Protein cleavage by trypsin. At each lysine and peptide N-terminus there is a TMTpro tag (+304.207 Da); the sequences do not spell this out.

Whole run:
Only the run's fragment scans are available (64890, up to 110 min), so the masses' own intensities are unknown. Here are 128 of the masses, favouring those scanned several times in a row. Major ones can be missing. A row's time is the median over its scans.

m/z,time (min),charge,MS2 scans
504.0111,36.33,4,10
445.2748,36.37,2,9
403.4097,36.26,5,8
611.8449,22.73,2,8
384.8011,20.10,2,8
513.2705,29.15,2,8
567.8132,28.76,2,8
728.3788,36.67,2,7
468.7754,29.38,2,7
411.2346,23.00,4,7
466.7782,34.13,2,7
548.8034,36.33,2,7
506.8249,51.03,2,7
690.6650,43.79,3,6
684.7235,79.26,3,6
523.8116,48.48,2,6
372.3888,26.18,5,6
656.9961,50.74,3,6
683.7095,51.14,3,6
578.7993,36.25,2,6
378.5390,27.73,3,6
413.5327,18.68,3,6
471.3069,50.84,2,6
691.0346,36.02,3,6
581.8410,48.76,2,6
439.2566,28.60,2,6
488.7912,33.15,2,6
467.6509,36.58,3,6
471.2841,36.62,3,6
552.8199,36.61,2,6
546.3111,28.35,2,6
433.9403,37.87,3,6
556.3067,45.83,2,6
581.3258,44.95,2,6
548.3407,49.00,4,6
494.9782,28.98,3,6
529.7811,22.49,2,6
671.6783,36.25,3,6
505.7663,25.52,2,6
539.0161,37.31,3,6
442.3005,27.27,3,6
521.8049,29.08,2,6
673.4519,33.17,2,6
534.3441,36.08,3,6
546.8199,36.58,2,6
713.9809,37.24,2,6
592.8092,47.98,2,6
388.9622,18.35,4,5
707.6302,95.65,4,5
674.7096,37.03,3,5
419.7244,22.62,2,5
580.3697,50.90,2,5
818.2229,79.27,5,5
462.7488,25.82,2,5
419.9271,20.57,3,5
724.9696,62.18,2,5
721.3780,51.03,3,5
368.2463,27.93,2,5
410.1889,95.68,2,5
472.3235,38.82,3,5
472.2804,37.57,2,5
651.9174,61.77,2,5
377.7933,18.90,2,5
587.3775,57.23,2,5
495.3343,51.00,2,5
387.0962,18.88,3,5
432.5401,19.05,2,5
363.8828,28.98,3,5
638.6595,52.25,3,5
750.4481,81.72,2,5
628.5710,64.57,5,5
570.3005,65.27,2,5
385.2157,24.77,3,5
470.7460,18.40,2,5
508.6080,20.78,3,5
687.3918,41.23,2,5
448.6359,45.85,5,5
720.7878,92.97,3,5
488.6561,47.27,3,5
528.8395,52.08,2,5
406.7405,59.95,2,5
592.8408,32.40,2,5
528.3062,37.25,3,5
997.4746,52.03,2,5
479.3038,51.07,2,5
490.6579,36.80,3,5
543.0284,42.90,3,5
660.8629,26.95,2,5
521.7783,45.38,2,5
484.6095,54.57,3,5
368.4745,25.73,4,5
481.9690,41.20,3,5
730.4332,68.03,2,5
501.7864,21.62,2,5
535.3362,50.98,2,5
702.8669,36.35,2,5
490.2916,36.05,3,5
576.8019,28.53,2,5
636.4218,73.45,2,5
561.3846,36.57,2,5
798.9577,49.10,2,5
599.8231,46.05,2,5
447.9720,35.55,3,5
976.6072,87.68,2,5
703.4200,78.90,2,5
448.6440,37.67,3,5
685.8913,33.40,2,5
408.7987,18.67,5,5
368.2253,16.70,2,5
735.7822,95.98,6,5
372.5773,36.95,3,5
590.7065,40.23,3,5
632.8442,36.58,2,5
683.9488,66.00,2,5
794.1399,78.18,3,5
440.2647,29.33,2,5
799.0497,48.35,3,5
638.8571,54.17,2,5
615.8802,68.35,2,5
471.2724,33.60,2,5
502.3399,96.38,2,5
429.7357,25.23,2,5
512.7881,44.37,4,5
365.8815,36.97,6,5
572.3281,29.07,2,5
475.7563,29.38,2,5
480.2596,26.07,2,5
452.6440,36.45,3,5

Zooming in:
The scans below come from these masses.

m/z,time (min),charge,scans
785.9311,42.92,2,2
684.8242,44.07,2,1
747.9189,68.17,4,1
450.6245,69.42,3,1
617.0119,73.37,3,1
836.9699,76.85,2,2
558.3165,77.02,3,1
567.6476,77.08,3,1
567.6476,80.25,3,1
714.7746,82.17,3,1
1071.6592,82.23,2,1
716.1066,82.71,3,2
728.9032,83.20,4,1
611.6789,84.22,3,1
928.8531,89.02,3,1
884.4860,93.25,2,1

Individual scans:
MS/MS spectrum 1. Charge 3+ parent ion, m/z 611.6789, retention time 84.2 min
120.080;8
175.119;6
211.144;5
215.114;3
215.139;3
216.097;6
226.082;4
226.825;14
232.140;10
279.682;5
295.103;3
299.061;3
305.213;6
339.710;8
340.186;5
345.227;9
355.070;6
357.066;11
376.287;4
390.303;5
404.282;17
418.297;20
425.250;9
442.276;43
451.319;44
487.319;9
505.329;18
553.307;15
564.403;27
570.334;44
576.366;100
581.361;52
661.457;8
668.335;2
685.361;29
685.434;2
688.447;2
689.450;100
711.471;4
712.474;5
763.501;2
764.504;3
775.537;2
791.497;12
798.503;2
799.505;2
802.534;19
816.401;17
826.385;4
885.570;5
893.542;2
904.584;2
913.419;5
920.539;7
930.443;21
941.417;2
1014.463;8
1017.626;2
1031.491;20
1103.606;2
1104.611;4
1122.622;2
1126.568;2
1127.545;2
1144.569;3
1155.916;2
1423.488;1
Possible peptides:
1) VTALLTNMDQPLGR, probability 99%
Identified fragments: b3 576.366, b4 689.450, y5 570.334, y4 442.276, y6 685.361, y8 930.443, y9 1031.491, b5 802.534, b2 505.329, b1 404.282, y7 816.401, y5-NH3 553.307, y2 232.140, b2-H2O 487.319, y4-NH3 425.250, y3 345.227, y9-NH3 1014.463, a4 661.457, int(TN) 216.097, y1 175.119, tag ion 305.213, b6-H2O 885.570, y8-NH3 913.419, int(PL) 211.144, a1 376.287, int(LT) 215.139, y2-NH3 215.114, y10 1144.569, y10-NH3 1127.545, y6-NH3 668.335, y10-H2O 1126.568, b7 1017.626

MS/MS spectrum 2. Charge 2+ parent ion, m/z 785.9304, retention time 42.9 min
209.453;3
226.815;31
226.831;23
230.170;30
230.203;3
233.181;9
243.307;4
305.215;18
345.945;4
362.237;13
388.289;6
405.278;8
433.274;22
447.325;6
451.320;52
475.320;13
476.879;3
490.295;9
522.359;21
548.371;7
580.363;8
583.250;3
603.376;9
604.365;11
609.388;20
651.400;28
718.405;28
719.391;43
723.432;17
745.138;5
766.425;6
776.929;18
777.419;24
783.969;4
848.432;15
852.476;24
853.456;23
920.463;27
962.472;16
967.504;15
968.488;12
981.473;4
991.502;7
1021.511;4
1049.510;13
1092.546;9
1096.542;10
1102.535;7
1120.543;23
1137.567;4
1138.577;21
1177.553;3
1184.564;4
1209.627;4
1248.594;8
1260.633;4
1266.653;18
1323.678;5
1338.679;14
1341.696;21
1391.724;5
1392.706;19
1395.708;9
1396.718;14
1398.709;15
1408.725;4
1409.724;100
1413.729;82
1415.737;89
Possible peptides:
1) GLEDENSAK, probability 99%
Identified fragments: y1 451.320, b4 719.391, y5 852.476, parent-NH3²⁺ 777.419, b8 1120.543, y2 522.359, y3 609.388, parent-H2O²⁺ 776.929, tag ion 305.215, y4 723.432, b6 962.472, b5 848.432, y6 967.504, b1 362.237, b2 475.320, b7 1049.510, b3 604.365, y7 1096.542, a8 1092.546, b8-H2O 1102.535, a2 447.325, y8 1209.627, a7 1021.511
Likely also present: QGLDSDAEK (2+), giving b2 490.295, y2 580.363, b3 603.376, y3 651.400, b4 718.405, y4 766.425, y5 853.456, b6 920.463, y6 968.488, b7 991.502

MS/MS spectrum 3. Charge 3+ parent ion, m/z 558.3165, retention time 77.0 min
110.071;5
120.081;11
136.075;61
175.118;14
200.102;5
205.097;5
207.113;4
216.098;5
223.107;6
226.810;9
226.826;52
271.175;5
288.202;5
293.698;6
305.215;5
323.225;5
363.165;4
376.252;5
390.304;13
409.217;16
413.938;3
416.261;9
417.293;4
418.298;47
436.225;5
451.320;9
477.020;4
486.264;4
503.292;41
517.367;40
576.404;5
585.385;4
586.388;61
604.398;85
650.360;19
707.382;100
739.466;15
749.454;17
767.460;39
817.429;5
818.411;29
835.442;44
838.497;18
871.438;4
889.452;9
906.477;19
Possible peptides:
1) IVSYAQGFSQLR, probability 99%
Identified fragments: y6 707.382, b3 604.398, b3-H2O 586.388, imm. Y 136.075, b1 418.298, y7 835.442, y4 503.292, b2 517.367, b4 767.460, y7-NH3 818.411, y5 650.360, y8 906.477, b5 838.497, b4-H2O 749.454, y7-H2O²⁺ 409.217, a4 739.466, y1 175.118, a1 390.304, imm. F 120.081, y3 416.261, y8-NH3 889.452, a3 576.404, int(AQ) 200.102, y7-H2O 817.429, int(SQ) 216.098, y2 288.202, tag ion 305.215, y2-NH3 271.175, int(GF) 205.097, y4-NH3 486.264, int(YAQ) 363.165

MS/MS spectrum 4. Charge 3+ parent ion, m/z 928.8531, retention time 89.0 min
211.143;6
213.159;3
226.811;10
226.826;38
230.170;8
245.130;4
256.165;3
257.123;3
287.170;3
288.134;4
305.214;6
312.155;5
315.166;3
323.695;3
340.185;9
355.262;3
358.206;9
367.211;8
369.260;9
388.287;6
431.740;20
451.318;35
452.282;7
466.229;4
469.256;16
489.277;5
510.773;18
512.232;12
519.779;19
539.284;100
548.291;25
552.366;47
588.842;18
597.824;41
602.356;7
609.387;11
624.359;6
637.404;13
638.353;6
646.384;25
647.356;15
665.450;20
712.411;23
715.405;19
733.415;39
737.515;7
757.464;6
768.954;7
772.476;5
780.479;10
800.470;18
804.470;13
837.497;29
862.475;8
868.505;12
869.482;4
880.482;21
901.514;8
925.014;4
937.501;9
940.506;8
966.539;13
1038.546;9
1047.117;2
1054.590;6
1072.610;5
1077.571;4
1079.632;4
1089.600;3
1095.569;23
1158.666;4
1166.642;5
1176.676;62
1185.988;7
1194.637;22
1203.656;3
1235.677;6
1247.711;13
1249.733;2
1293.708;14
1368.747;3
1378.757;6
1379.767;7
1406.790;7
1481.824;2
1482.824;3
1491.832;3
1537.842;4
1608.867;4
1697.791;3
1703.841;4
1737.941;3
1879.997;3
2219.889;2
Possible peptides:
1) GGNLSFGTGVVIMAPLEGDITK, probability 99%
Identified fragments: y8 1176.676, y2 552.366, b5 733.415, y1 451.318, y5 837.497, b4 646.384, b9 1095.569, b10 1194.637, b6 880.482, y3 665.450, b5-H2O 715.405, y8²⁺ 588.842, b11 1293.708, y9 1247.711, y6 966.539, int(PLEGD) 512.232, y4 780.479, b7 937.501, int(PLE) 340.185, b8 1038.546, b6-H2O 862.475, y10+i 1379.767, b12 1406.790, y10 1378.757, y9²⁺ 624.359, int(PL) 211.143, tag ion 305.214, a10 1166.642, y7 1079.632, b13 1537.842, y8-H2O 1158.666, int(IM) 245.130, b14 1608.867, b9-H2O 1077.571, y11 1491.832, int(NLS) 315.166, int(VI) 213.159, y21-NH3²⁺ 1203.656, int(GVV) 256.165

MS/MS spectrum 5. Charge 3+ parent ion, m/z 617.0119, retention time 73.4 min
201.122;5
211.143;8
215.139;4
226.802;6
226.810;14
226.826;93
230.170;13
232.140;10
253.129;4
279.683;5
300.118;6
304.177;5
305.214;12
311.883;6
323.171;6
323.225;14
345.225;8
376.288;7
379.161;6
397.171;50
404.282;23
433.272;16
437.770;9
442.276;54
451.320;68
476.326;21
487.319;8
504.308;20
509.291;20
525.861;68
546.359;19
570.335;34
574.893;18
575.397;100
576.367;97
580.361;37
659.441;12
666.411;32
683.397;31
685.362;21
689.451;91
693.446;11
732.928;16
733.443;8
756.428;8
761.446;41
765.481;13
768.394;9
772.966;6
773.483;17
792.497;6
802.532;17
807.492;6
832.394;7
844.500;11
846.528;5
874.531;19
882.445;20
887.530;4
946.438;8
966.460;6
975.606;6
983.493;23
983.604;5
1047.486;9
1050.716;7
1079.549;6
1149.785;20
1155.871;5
Against scan 1, the neutral mass is about 16.00 Da heavier. Recurring here: that scan's b3, b4, b5, y2, y3, y4, y5 and y6. Moved by the same mass: that scan's y7 to 832.394, y8 to 946.438, y9 to 1047.486.
Possible peptides:
1) VTALLTNM(ox)DQPLGR, probability 99%
Identified fragments: b3 576.367, b4 689.451, y4 442.276, y5 570.335, b1 404.282, y9-CH4SO 983.493, y6 685.362, y8-CH4SO 882.445, b5 802.532, tag ion 305.214, y2 232.140, y7-CH4SO 768.394, y9 1047.486, y8 946.438, y3 345.225, b2-H2O 487.319, y7 832.394, a1 376.288
Likely also present: QITNIPIVGGTK (3+), giving y1 451.320, b2 546.359, y4 666.411, b4 761.446, y5 765.481, b5 874.531

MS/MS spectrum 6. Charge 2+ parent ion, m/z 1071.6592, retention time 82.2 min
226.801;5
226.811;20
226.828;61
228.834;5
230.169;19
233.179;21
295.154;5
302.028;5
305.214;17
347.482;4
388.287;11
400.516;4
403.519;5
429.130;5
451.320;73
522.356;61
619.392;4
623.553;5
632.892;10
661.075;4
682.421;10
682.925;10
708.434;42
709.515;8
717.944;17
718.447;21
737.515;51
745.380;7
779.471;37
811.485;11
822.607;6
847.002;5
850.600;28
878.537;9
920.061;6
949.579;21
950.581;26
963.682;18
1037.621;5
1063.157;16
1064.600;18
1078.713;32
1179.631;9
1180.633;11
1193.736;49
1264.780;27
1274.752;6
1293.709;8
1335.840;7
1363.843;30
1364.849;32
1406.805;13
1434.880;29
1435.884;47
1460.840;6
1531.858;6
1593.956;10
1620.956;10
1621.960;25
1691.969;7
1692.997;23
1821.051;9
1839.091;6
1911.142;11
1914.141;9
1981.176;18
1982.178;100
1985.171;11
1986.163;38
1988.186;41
Possible peptides:
1) KLIDDAVAWAK, probability 99%
Identified fragments: y1 451.320, y2 522.356, b1 737.515, b5 1193.736, b8+i 1435.884, y3 708.434, y4 779.471, b4 1078.713, b7+i 1364.849, b7 1363.843, b8 1434.880, b2 850.600, b6 1264.780, y6 949.579, b8²⁺+i 718.447, y7 1064.600, b3 963.682, tag ion 305.214, b8²⁺ 717.944, y8+i 1180.633, b7²⁺+i 682.925, b9 1620.956, b7²⁺ 682.421, b6²⁺ 632.892, y5 878.537, y8 1179.631, a1 709.515, a7 1335.840, a2 822.607

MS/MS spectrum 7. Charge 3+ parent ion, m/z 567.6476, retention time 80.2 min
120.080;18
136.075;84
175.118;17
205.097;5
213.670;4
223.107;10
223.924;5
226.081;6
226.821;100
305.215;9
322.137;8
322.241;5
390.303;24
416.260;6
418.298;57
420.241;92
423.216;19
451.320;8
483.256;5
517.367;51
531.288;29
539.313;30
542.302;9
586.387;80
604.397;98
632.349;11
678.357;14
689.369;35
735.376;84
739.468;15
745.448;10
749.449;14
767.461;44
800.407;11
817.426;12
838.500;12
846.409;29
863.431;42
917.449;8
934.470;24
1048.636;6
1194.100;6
Against scan 3, this peptide measures about 27.99 Da heavier. Recurring here: that scan's b1, b2, b3, b4, b5, y1 and y3. Shifted by that mass: that scan's y4 to 531.288, y5 to 678.357, y6 to 735.376, y7 to 863.431, y8 to 934.470.
Possible peptides:
1) IVSYAQGFS(fo)QLR, probability 90%
Identified fragments: b3 604.397, y6 735.376, imm. Y 136.075, b3-H2O 586.387, b1 418.298, b2 517.367, b4 767.461, y7 863.431, y7-NH3 846.409, y4 531.288, a1 390.303, y8 934.470, y7-H2O²⁺ 423.216, imm. F 120.080, y1 175.118, a4 739.468, y5 678.357, b4-H2O 749.449, b5 838.500, tag ion 305.215, int(SYA) 322.137, y8-NH3 917.449, y3 416.260, int(GF) 205.097

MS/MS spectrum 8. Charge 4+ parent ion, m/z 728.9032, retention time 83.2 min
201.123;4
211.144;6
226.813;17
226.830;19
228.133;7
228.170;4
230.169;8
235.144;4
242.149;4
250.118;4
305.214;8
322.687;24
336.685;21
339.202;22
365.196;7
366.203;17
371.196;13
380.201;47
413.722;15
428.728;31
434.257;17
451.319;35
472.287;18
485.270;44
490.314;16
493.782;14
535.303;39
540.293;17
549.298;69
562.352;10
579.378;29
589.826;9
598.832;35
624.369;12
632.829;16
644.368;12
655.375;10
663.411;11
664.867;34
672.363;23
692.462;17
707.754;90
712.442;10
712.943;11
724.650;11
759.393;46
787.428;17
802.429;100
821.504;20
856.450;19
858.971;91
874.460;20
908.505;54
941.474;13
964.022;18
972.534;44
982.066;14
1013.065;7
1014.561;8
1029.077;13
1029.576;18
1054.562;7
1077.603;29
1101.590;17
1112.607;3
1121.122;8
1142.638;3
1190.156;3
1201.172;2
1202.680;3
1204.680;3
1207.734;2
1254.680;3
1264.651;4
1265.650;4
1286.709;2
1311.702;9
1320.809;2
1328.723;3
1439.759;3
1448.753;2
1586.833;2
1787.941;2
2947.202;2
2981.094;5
Possible peptides:
1) ETHSPLQVIFQGSLLESGGRPVTR, probability 90%
Identified fragments: y15²⁺ 802.429, y16²⁺ 858.971, b7²⁺ 549.298, y17²⁺ 908.505, b4²⁺ 380.201, b4 759.393, y18²⁺ 972.534, b6²⁺ 485.270, b2 535.303, b8²⁺ 598.832, y13²⁺ 664.867, b5²⁺ 428.728, y20²⁺ 1077.603, b3 672.363, int(PLQ) 339.202, b3²⁺ 336.685, b5 856.450, y19²⁺+i 1029.576, y4 472.287, y18-NH3²⁺ 964.022, b7-H2O²⁺ 540.293, b1 434.257, y19²⁺ 1029.077, y9-NH3 941.474, b4-H2O²⁺ 371.196, a3 644.368, parent-NH3⁴⁺ 724.650, b9²⁺ 655.375, b8-H2O²⁺ 589.826, y13-NH3 1311.702, y21²⁺ 1121.122, tag ion 305.214, y10-NH3 1054.562, y4-NH3²⁺ 228.133, int(PL) 211.144, int(SL) 201.123, int(LQ) 242.149, y21-NH3²⁺ 1112.607, y13 1328.723, y12-NH3 1254.680, y15-NH3 1586.833
Likely also present: AFTYSLNYVELQK (3+), giving y1 451.319, y2 579.378, b3 624.369, y3 692.462, b4 787.428, y4 821.504, b5 874.460, b7 1101.590, b8 1264.651

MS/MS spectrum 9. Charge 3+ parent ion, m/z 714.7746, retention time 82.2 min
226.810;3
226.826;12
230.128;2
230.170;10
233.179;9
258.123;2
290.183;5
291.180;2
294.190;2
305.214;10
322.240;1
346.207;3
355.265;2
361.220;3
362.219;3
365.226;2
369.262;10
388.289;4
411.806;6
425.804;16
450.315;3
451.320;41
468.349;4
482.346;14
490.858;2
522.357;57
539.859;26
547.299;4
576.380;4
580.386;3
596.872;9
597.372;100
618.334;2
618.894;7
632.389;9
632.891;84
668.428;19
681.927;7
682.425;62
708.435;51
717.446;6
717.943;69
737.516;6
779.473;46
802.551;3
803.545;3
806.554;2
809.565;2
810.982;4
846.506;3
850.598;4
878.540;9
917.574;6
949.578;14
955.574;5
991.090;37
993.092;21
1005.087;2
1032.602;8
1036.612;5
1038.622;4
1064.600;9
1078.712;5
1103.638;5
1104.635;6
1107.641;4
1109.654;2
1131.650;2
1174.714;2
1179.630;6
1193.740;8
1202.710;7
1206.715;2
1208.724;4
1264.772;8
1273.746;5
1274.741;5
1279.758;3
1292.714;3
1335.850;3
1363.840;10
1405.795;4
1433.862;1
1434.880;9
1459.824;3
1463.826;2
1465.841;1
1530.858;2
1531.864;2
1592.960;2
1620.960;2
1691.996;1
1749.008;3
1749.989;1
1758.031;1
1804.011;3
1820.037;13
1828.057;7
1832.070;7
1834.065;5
Same neutral mass as scan 6, in a different charge state and at about the same time. Shared peaks include that scan's y1, y2, y3, y4, y5, y6, y7 and y8.
Possible peptides:
1) KLIDDAVAWAK, probability 99%
Identified fragments: b5²⁺ 597.372, b6²⁺ 632.891, b8²⁺ 717.943, b7²⁺ 682.425, y2 522.357, y3 708.435, y4 779.473, y1 451.320, b4²⁺ 539.859, b2²⁺ 425.804, b3²⁺ 482.346, y6 949.578, b1²⁺ 369.262, b7 1363.840, tag ion 305.214, y5 878.540, y7 1064.600, b8 1434.880, b6 1264.772, b5 1193.740, y8 1179.630, b1 737.516, b4 1078.712, b2 850.598, y10 1405.795, b9²⁺ 810.982, b10²⁺ 846.506, y9 1292.714, y3-NH3²⁺ 346.207, a7 1335.850, int(AW) 258.123, int(AW-CO) 230.128, b9 1620.960, a9 1592.960, b10 1691.996

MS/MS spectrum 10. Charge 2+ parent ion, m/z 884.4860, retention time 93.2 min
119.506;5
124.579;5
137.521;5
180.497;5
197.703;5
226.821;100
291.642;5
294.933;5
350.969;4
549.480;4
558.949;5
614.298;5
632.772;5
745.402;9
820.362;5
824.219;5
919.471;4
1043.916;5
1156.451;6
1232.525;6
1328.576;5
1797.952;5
Possible peptides: unidentified

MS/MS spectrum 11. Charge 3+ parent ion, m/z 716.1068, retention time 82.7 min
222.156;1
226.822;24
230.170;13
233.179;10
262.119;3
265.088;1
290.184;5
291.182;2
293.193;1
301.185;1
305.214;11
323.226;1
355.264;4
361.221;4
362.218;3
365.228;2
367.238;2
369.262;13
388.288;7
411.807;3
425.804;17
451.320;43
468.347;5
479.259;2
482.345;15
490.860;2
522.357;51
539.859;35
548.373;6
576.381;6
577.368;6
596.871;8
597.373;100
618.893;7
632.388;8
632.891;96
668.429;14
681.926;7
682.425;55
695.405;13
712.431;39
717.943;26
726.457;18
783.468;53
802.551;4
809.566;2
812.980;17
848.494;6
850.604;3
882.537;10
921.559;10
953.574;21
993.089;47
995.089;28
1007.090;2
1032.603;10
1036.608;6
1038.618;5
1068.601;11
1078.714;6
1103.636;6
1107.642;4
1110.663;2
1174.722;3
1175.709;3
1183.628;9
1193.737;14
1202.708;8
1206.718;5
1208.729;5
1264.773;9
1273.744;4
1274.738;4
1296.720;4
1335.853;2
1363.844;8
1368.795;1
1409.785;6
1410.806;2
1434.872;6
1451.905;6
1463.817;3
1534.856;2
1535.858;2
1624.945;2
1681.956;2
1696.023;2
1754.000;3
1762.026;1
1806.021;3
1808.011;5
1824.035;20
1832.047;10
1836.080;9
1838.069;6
Against scan 6, this peptide measures about 3.99 Da heavier. Shared peaks include that scan's b6, b6²⁺, b7, b7²⁺, b8, b8²⁺, y1 and y2. Moved by the same mass: scan 6's b9 to 1624.945, y3 to 712.431, y4 to 783.468, y5 to 882.537, y6 to 953.574.
Possible peptides:
1) KLIDDAVAW(kyn)AK, probability 90%
Identified fragments: b5²⁺ 597.373, b6²⁺ 632.891, b7²⁺ 682.425, y4 783.468, y2 522.357, y1 451.320, y3 712.431, b4²⁺ 539.859, b8²⁺ 717.943, y6 953.574, b9²⁺ 812.980, b2²⁺ 425.804, b3²⁺ 482.345, b5 1193.737, b1²⁺ 369.262, y3-NH3 695.405, y7 1068.601, tag ion 305.214, y5 882.537, y8 1183.628, b6 1264.773, b7 1363.844, y10 1409.785, b4 1078.714, b8 1434.872, b10²⁺ 848.494, y9 1296.720, int(AW(kyn)) 262.119, b2 850.604, a7 1335.853, b9 1624.945

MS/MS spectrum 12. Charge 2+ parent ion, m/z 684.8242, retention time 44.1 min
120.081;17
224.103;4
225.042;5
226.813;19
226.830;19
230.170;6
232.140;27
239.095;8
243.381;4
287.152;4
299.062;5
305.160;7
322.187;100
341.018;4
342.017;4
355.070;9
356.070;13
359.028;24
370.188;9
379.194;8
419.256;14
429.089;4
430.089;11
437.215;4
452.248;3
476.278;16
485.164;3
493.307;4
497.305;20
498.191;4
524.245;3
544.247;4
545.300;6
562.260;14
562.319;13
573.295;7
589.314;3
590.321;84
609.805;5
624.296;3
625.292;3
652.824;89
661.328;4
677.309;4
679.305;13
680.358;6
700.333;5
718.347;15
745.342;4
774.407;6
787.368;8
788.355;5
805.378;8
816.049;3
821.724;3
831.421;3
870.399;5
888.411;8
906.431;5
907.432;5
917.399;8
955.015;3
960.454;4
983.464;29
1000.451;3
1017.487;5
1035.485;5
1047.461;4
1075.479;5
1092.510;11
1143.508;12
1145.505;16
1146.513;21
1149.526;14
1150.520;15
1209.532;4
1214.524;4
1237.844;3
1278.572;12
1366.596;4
Possible peptides:
1) M(ox)YETSDFR, probability 99%
Identified fragments: y2 322.187, parent-CH4SO²⁺ 652.824, b6-CH4SO 983.464, imm. F 120.081, y7 917.399, y2-NH3 305.160, b3-CH4SO 680.358, b6 1047.461, y3 437.215, y5 625.292, y4 524.245, b1 452.248

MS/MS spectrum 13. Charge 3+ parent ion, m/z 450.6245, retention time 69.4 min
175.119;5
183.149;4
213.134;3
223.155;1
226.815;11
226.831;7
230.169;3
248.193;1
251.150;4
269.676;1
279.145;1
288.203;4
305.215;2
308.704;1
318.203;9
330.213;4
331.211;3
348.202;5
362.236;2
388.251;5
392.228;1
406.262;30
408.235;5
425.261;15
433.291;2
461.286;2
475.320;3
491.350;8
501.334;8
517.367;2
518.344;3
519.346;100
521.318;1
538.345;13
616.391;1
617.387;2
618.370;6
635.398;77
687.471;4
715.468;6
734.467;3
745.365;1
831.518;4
Possible peptides:
1) TLPVPLHLR, probability 99%
Identified fragments: b2 519.346, y5 635.398, b1 406.262, y3 425.261, y4 538.345, y5²⁺ 318.203, a2 491.350, b2-H2O 501.334, y5-NH3 618.370, b4 715.468, y3-NH3 408.235, int(PLH) 348.202, y1 175.119, y2 288.203, int(LH) 251.150, a4 687.471, y7 831.518, y3²⁺ 213.134, y6 734.467, int(PLHL) 461.286, tag ion 305.215, int(LH-CO) 223.155, y4-NH3 521.318, y4²⁺ 269.676

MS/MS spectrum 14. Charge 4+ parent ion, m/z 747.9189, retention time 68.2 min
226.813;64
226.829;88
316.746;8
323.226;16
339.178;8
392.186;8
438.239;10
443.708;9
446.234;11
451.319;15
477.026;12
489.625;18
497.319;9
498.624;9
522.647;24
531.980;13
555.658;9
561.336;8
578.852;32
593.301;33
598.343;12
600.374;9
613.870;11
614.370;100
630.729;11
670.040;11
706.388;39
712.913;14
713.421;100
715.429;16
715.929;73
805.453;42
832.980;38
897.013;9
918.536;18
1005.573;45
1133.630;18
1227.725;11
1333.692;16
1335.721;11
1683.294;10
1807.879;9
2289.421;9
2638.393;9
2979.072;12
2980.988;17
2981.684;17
Possible peptides: no reliable match

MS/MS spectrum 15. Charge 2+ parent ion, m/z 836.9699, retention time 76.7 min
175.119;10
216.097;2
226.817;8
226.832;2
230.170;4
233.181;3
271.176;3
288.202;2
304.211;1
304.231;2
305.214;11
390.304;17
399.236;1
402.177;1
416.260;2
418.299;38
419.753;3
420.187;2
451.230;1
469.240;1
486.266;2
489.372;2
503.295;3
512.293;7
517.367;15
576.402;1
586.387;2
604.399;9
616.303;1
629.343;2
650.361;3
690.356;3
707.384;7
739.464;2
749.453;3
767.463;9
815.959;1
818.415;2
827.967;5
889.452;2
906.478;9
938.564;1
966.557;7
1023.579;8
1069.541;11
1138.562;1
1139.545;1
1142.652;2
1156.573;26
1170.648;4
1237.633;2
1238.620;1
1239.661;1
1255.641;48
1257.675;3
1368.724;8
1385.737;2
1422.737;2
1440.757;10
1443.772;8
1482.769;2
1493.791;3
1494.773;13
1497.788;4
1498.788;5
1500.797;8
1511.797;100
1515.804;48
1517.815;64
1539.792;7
The same neutral mass as scan 3, in a different charge state and at about the same time. Recurring here: that scan's b4, y1, y2, y3, y4, y5, y6 and y8.
Possible peptides:
1) IVSYAQGFSQLR, probability 99%
Identified fragments: y11 1255.641, b1 418.299, y10 1156.573, a1 390.304, b2 517.367, tag ion 305.214, y9 1069.541, y1 175.119, y8 906.478, b4 767.463, b3 604.399, b7 1023.579, b6 966.557, y6 707.384, parent-H2O²⁺ 827.967, b8 1170.648, y4 503.295, b4-H2O 749.453, b9 1257.675, y2-NH3 271.176, y5 650.361, y6-NH3 690.356, y2 288.202, b10 1385.737, y4-NH3 486.266, a4 739.464, y3 416.260, y7-NH3 818.415, a8 1142.652, int(YAQG) 420.187, b3-H2O 586.387, a2 489.372, int(SQ) 216.097, y8-NH3 889.452, y11-H2O 1237.633, y10-NH3 1139.545, a3 576.402, y10-H2O 1138.562, a6 938.564, y11-NH3 1238.620, y3-NH3 399.236, b9-H2O 1239.661

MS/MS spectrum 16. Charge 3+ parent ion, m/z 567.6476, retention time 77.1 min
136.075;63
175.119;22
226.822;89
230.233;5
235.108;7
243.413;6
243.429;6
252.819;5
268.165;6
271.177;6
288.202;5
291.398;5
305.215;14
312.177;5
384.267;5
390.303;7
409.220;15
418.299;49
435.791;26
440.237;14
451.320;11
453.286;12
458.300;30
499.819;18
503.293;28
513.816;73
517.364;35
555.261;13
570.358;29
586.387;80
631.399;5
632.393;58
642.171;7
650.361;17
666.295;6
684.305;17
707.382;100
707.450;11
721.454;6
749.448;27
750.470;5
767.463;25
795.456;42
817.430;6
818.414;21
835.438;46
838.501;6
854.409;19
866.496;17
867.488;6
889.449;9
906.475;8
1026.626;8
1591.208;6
Same precursor as scan 7, but 3 min earlier. A modification may sit on another residue here, which would move the fragments between the two sites. Recurring here: that scan's b1, b2 and y1.
Possible peptides:
1) IVS(fo)YAQGFSQLR, probability 90%
Identified fragments: y6 707.382, imm. Y 136.075, b3 632.393, b1 418.299, y7 835.438, b4 795.456, b2 517.364, y4 503.293, a4 767.463, y1 175.119, y7-NH3 818.414, y5 650.361, b5 866.496, y7-H2O²⁺ 409.220, tag ion 305.215, y8-NH3 889.449, y8 906.475, a1 390.303, int(YA) 235.108, y2-NH3 271.177, y7-H2O 817.430, a5 838.501, y2 288.202

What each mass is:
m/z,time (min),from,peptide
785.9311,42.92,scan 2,GLEDENSAK
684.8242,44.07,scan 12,M(ox)YETSDFR
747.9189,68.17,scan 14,unknown
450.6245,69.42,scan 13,TLPVPLHLR
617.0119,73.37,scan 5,VTALLTNM(ox)DQPLGR
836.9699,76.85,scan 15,IVSYAQGFSQLR
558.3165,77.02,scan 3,IVSYAQGFSQLR
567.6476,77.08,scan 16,IVS(fo)YAQGFSQLR
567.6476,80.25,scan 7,IVSYAQGFS(fo)QLR
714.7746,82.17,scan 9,KLIDDAVAWAK
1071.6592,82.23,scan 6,KLIDDAVAWAK
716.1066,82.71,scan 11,KLIDDAVAW(kyn)AK
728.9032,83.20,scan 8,ETHSPLQVIFQGSLLESGGRPVTR
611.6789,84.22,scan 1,VTALLTNMDQPLGR
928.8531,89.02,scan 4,GGNLSFGTGVVIMAPLEGDITK
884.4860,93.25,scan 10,unknown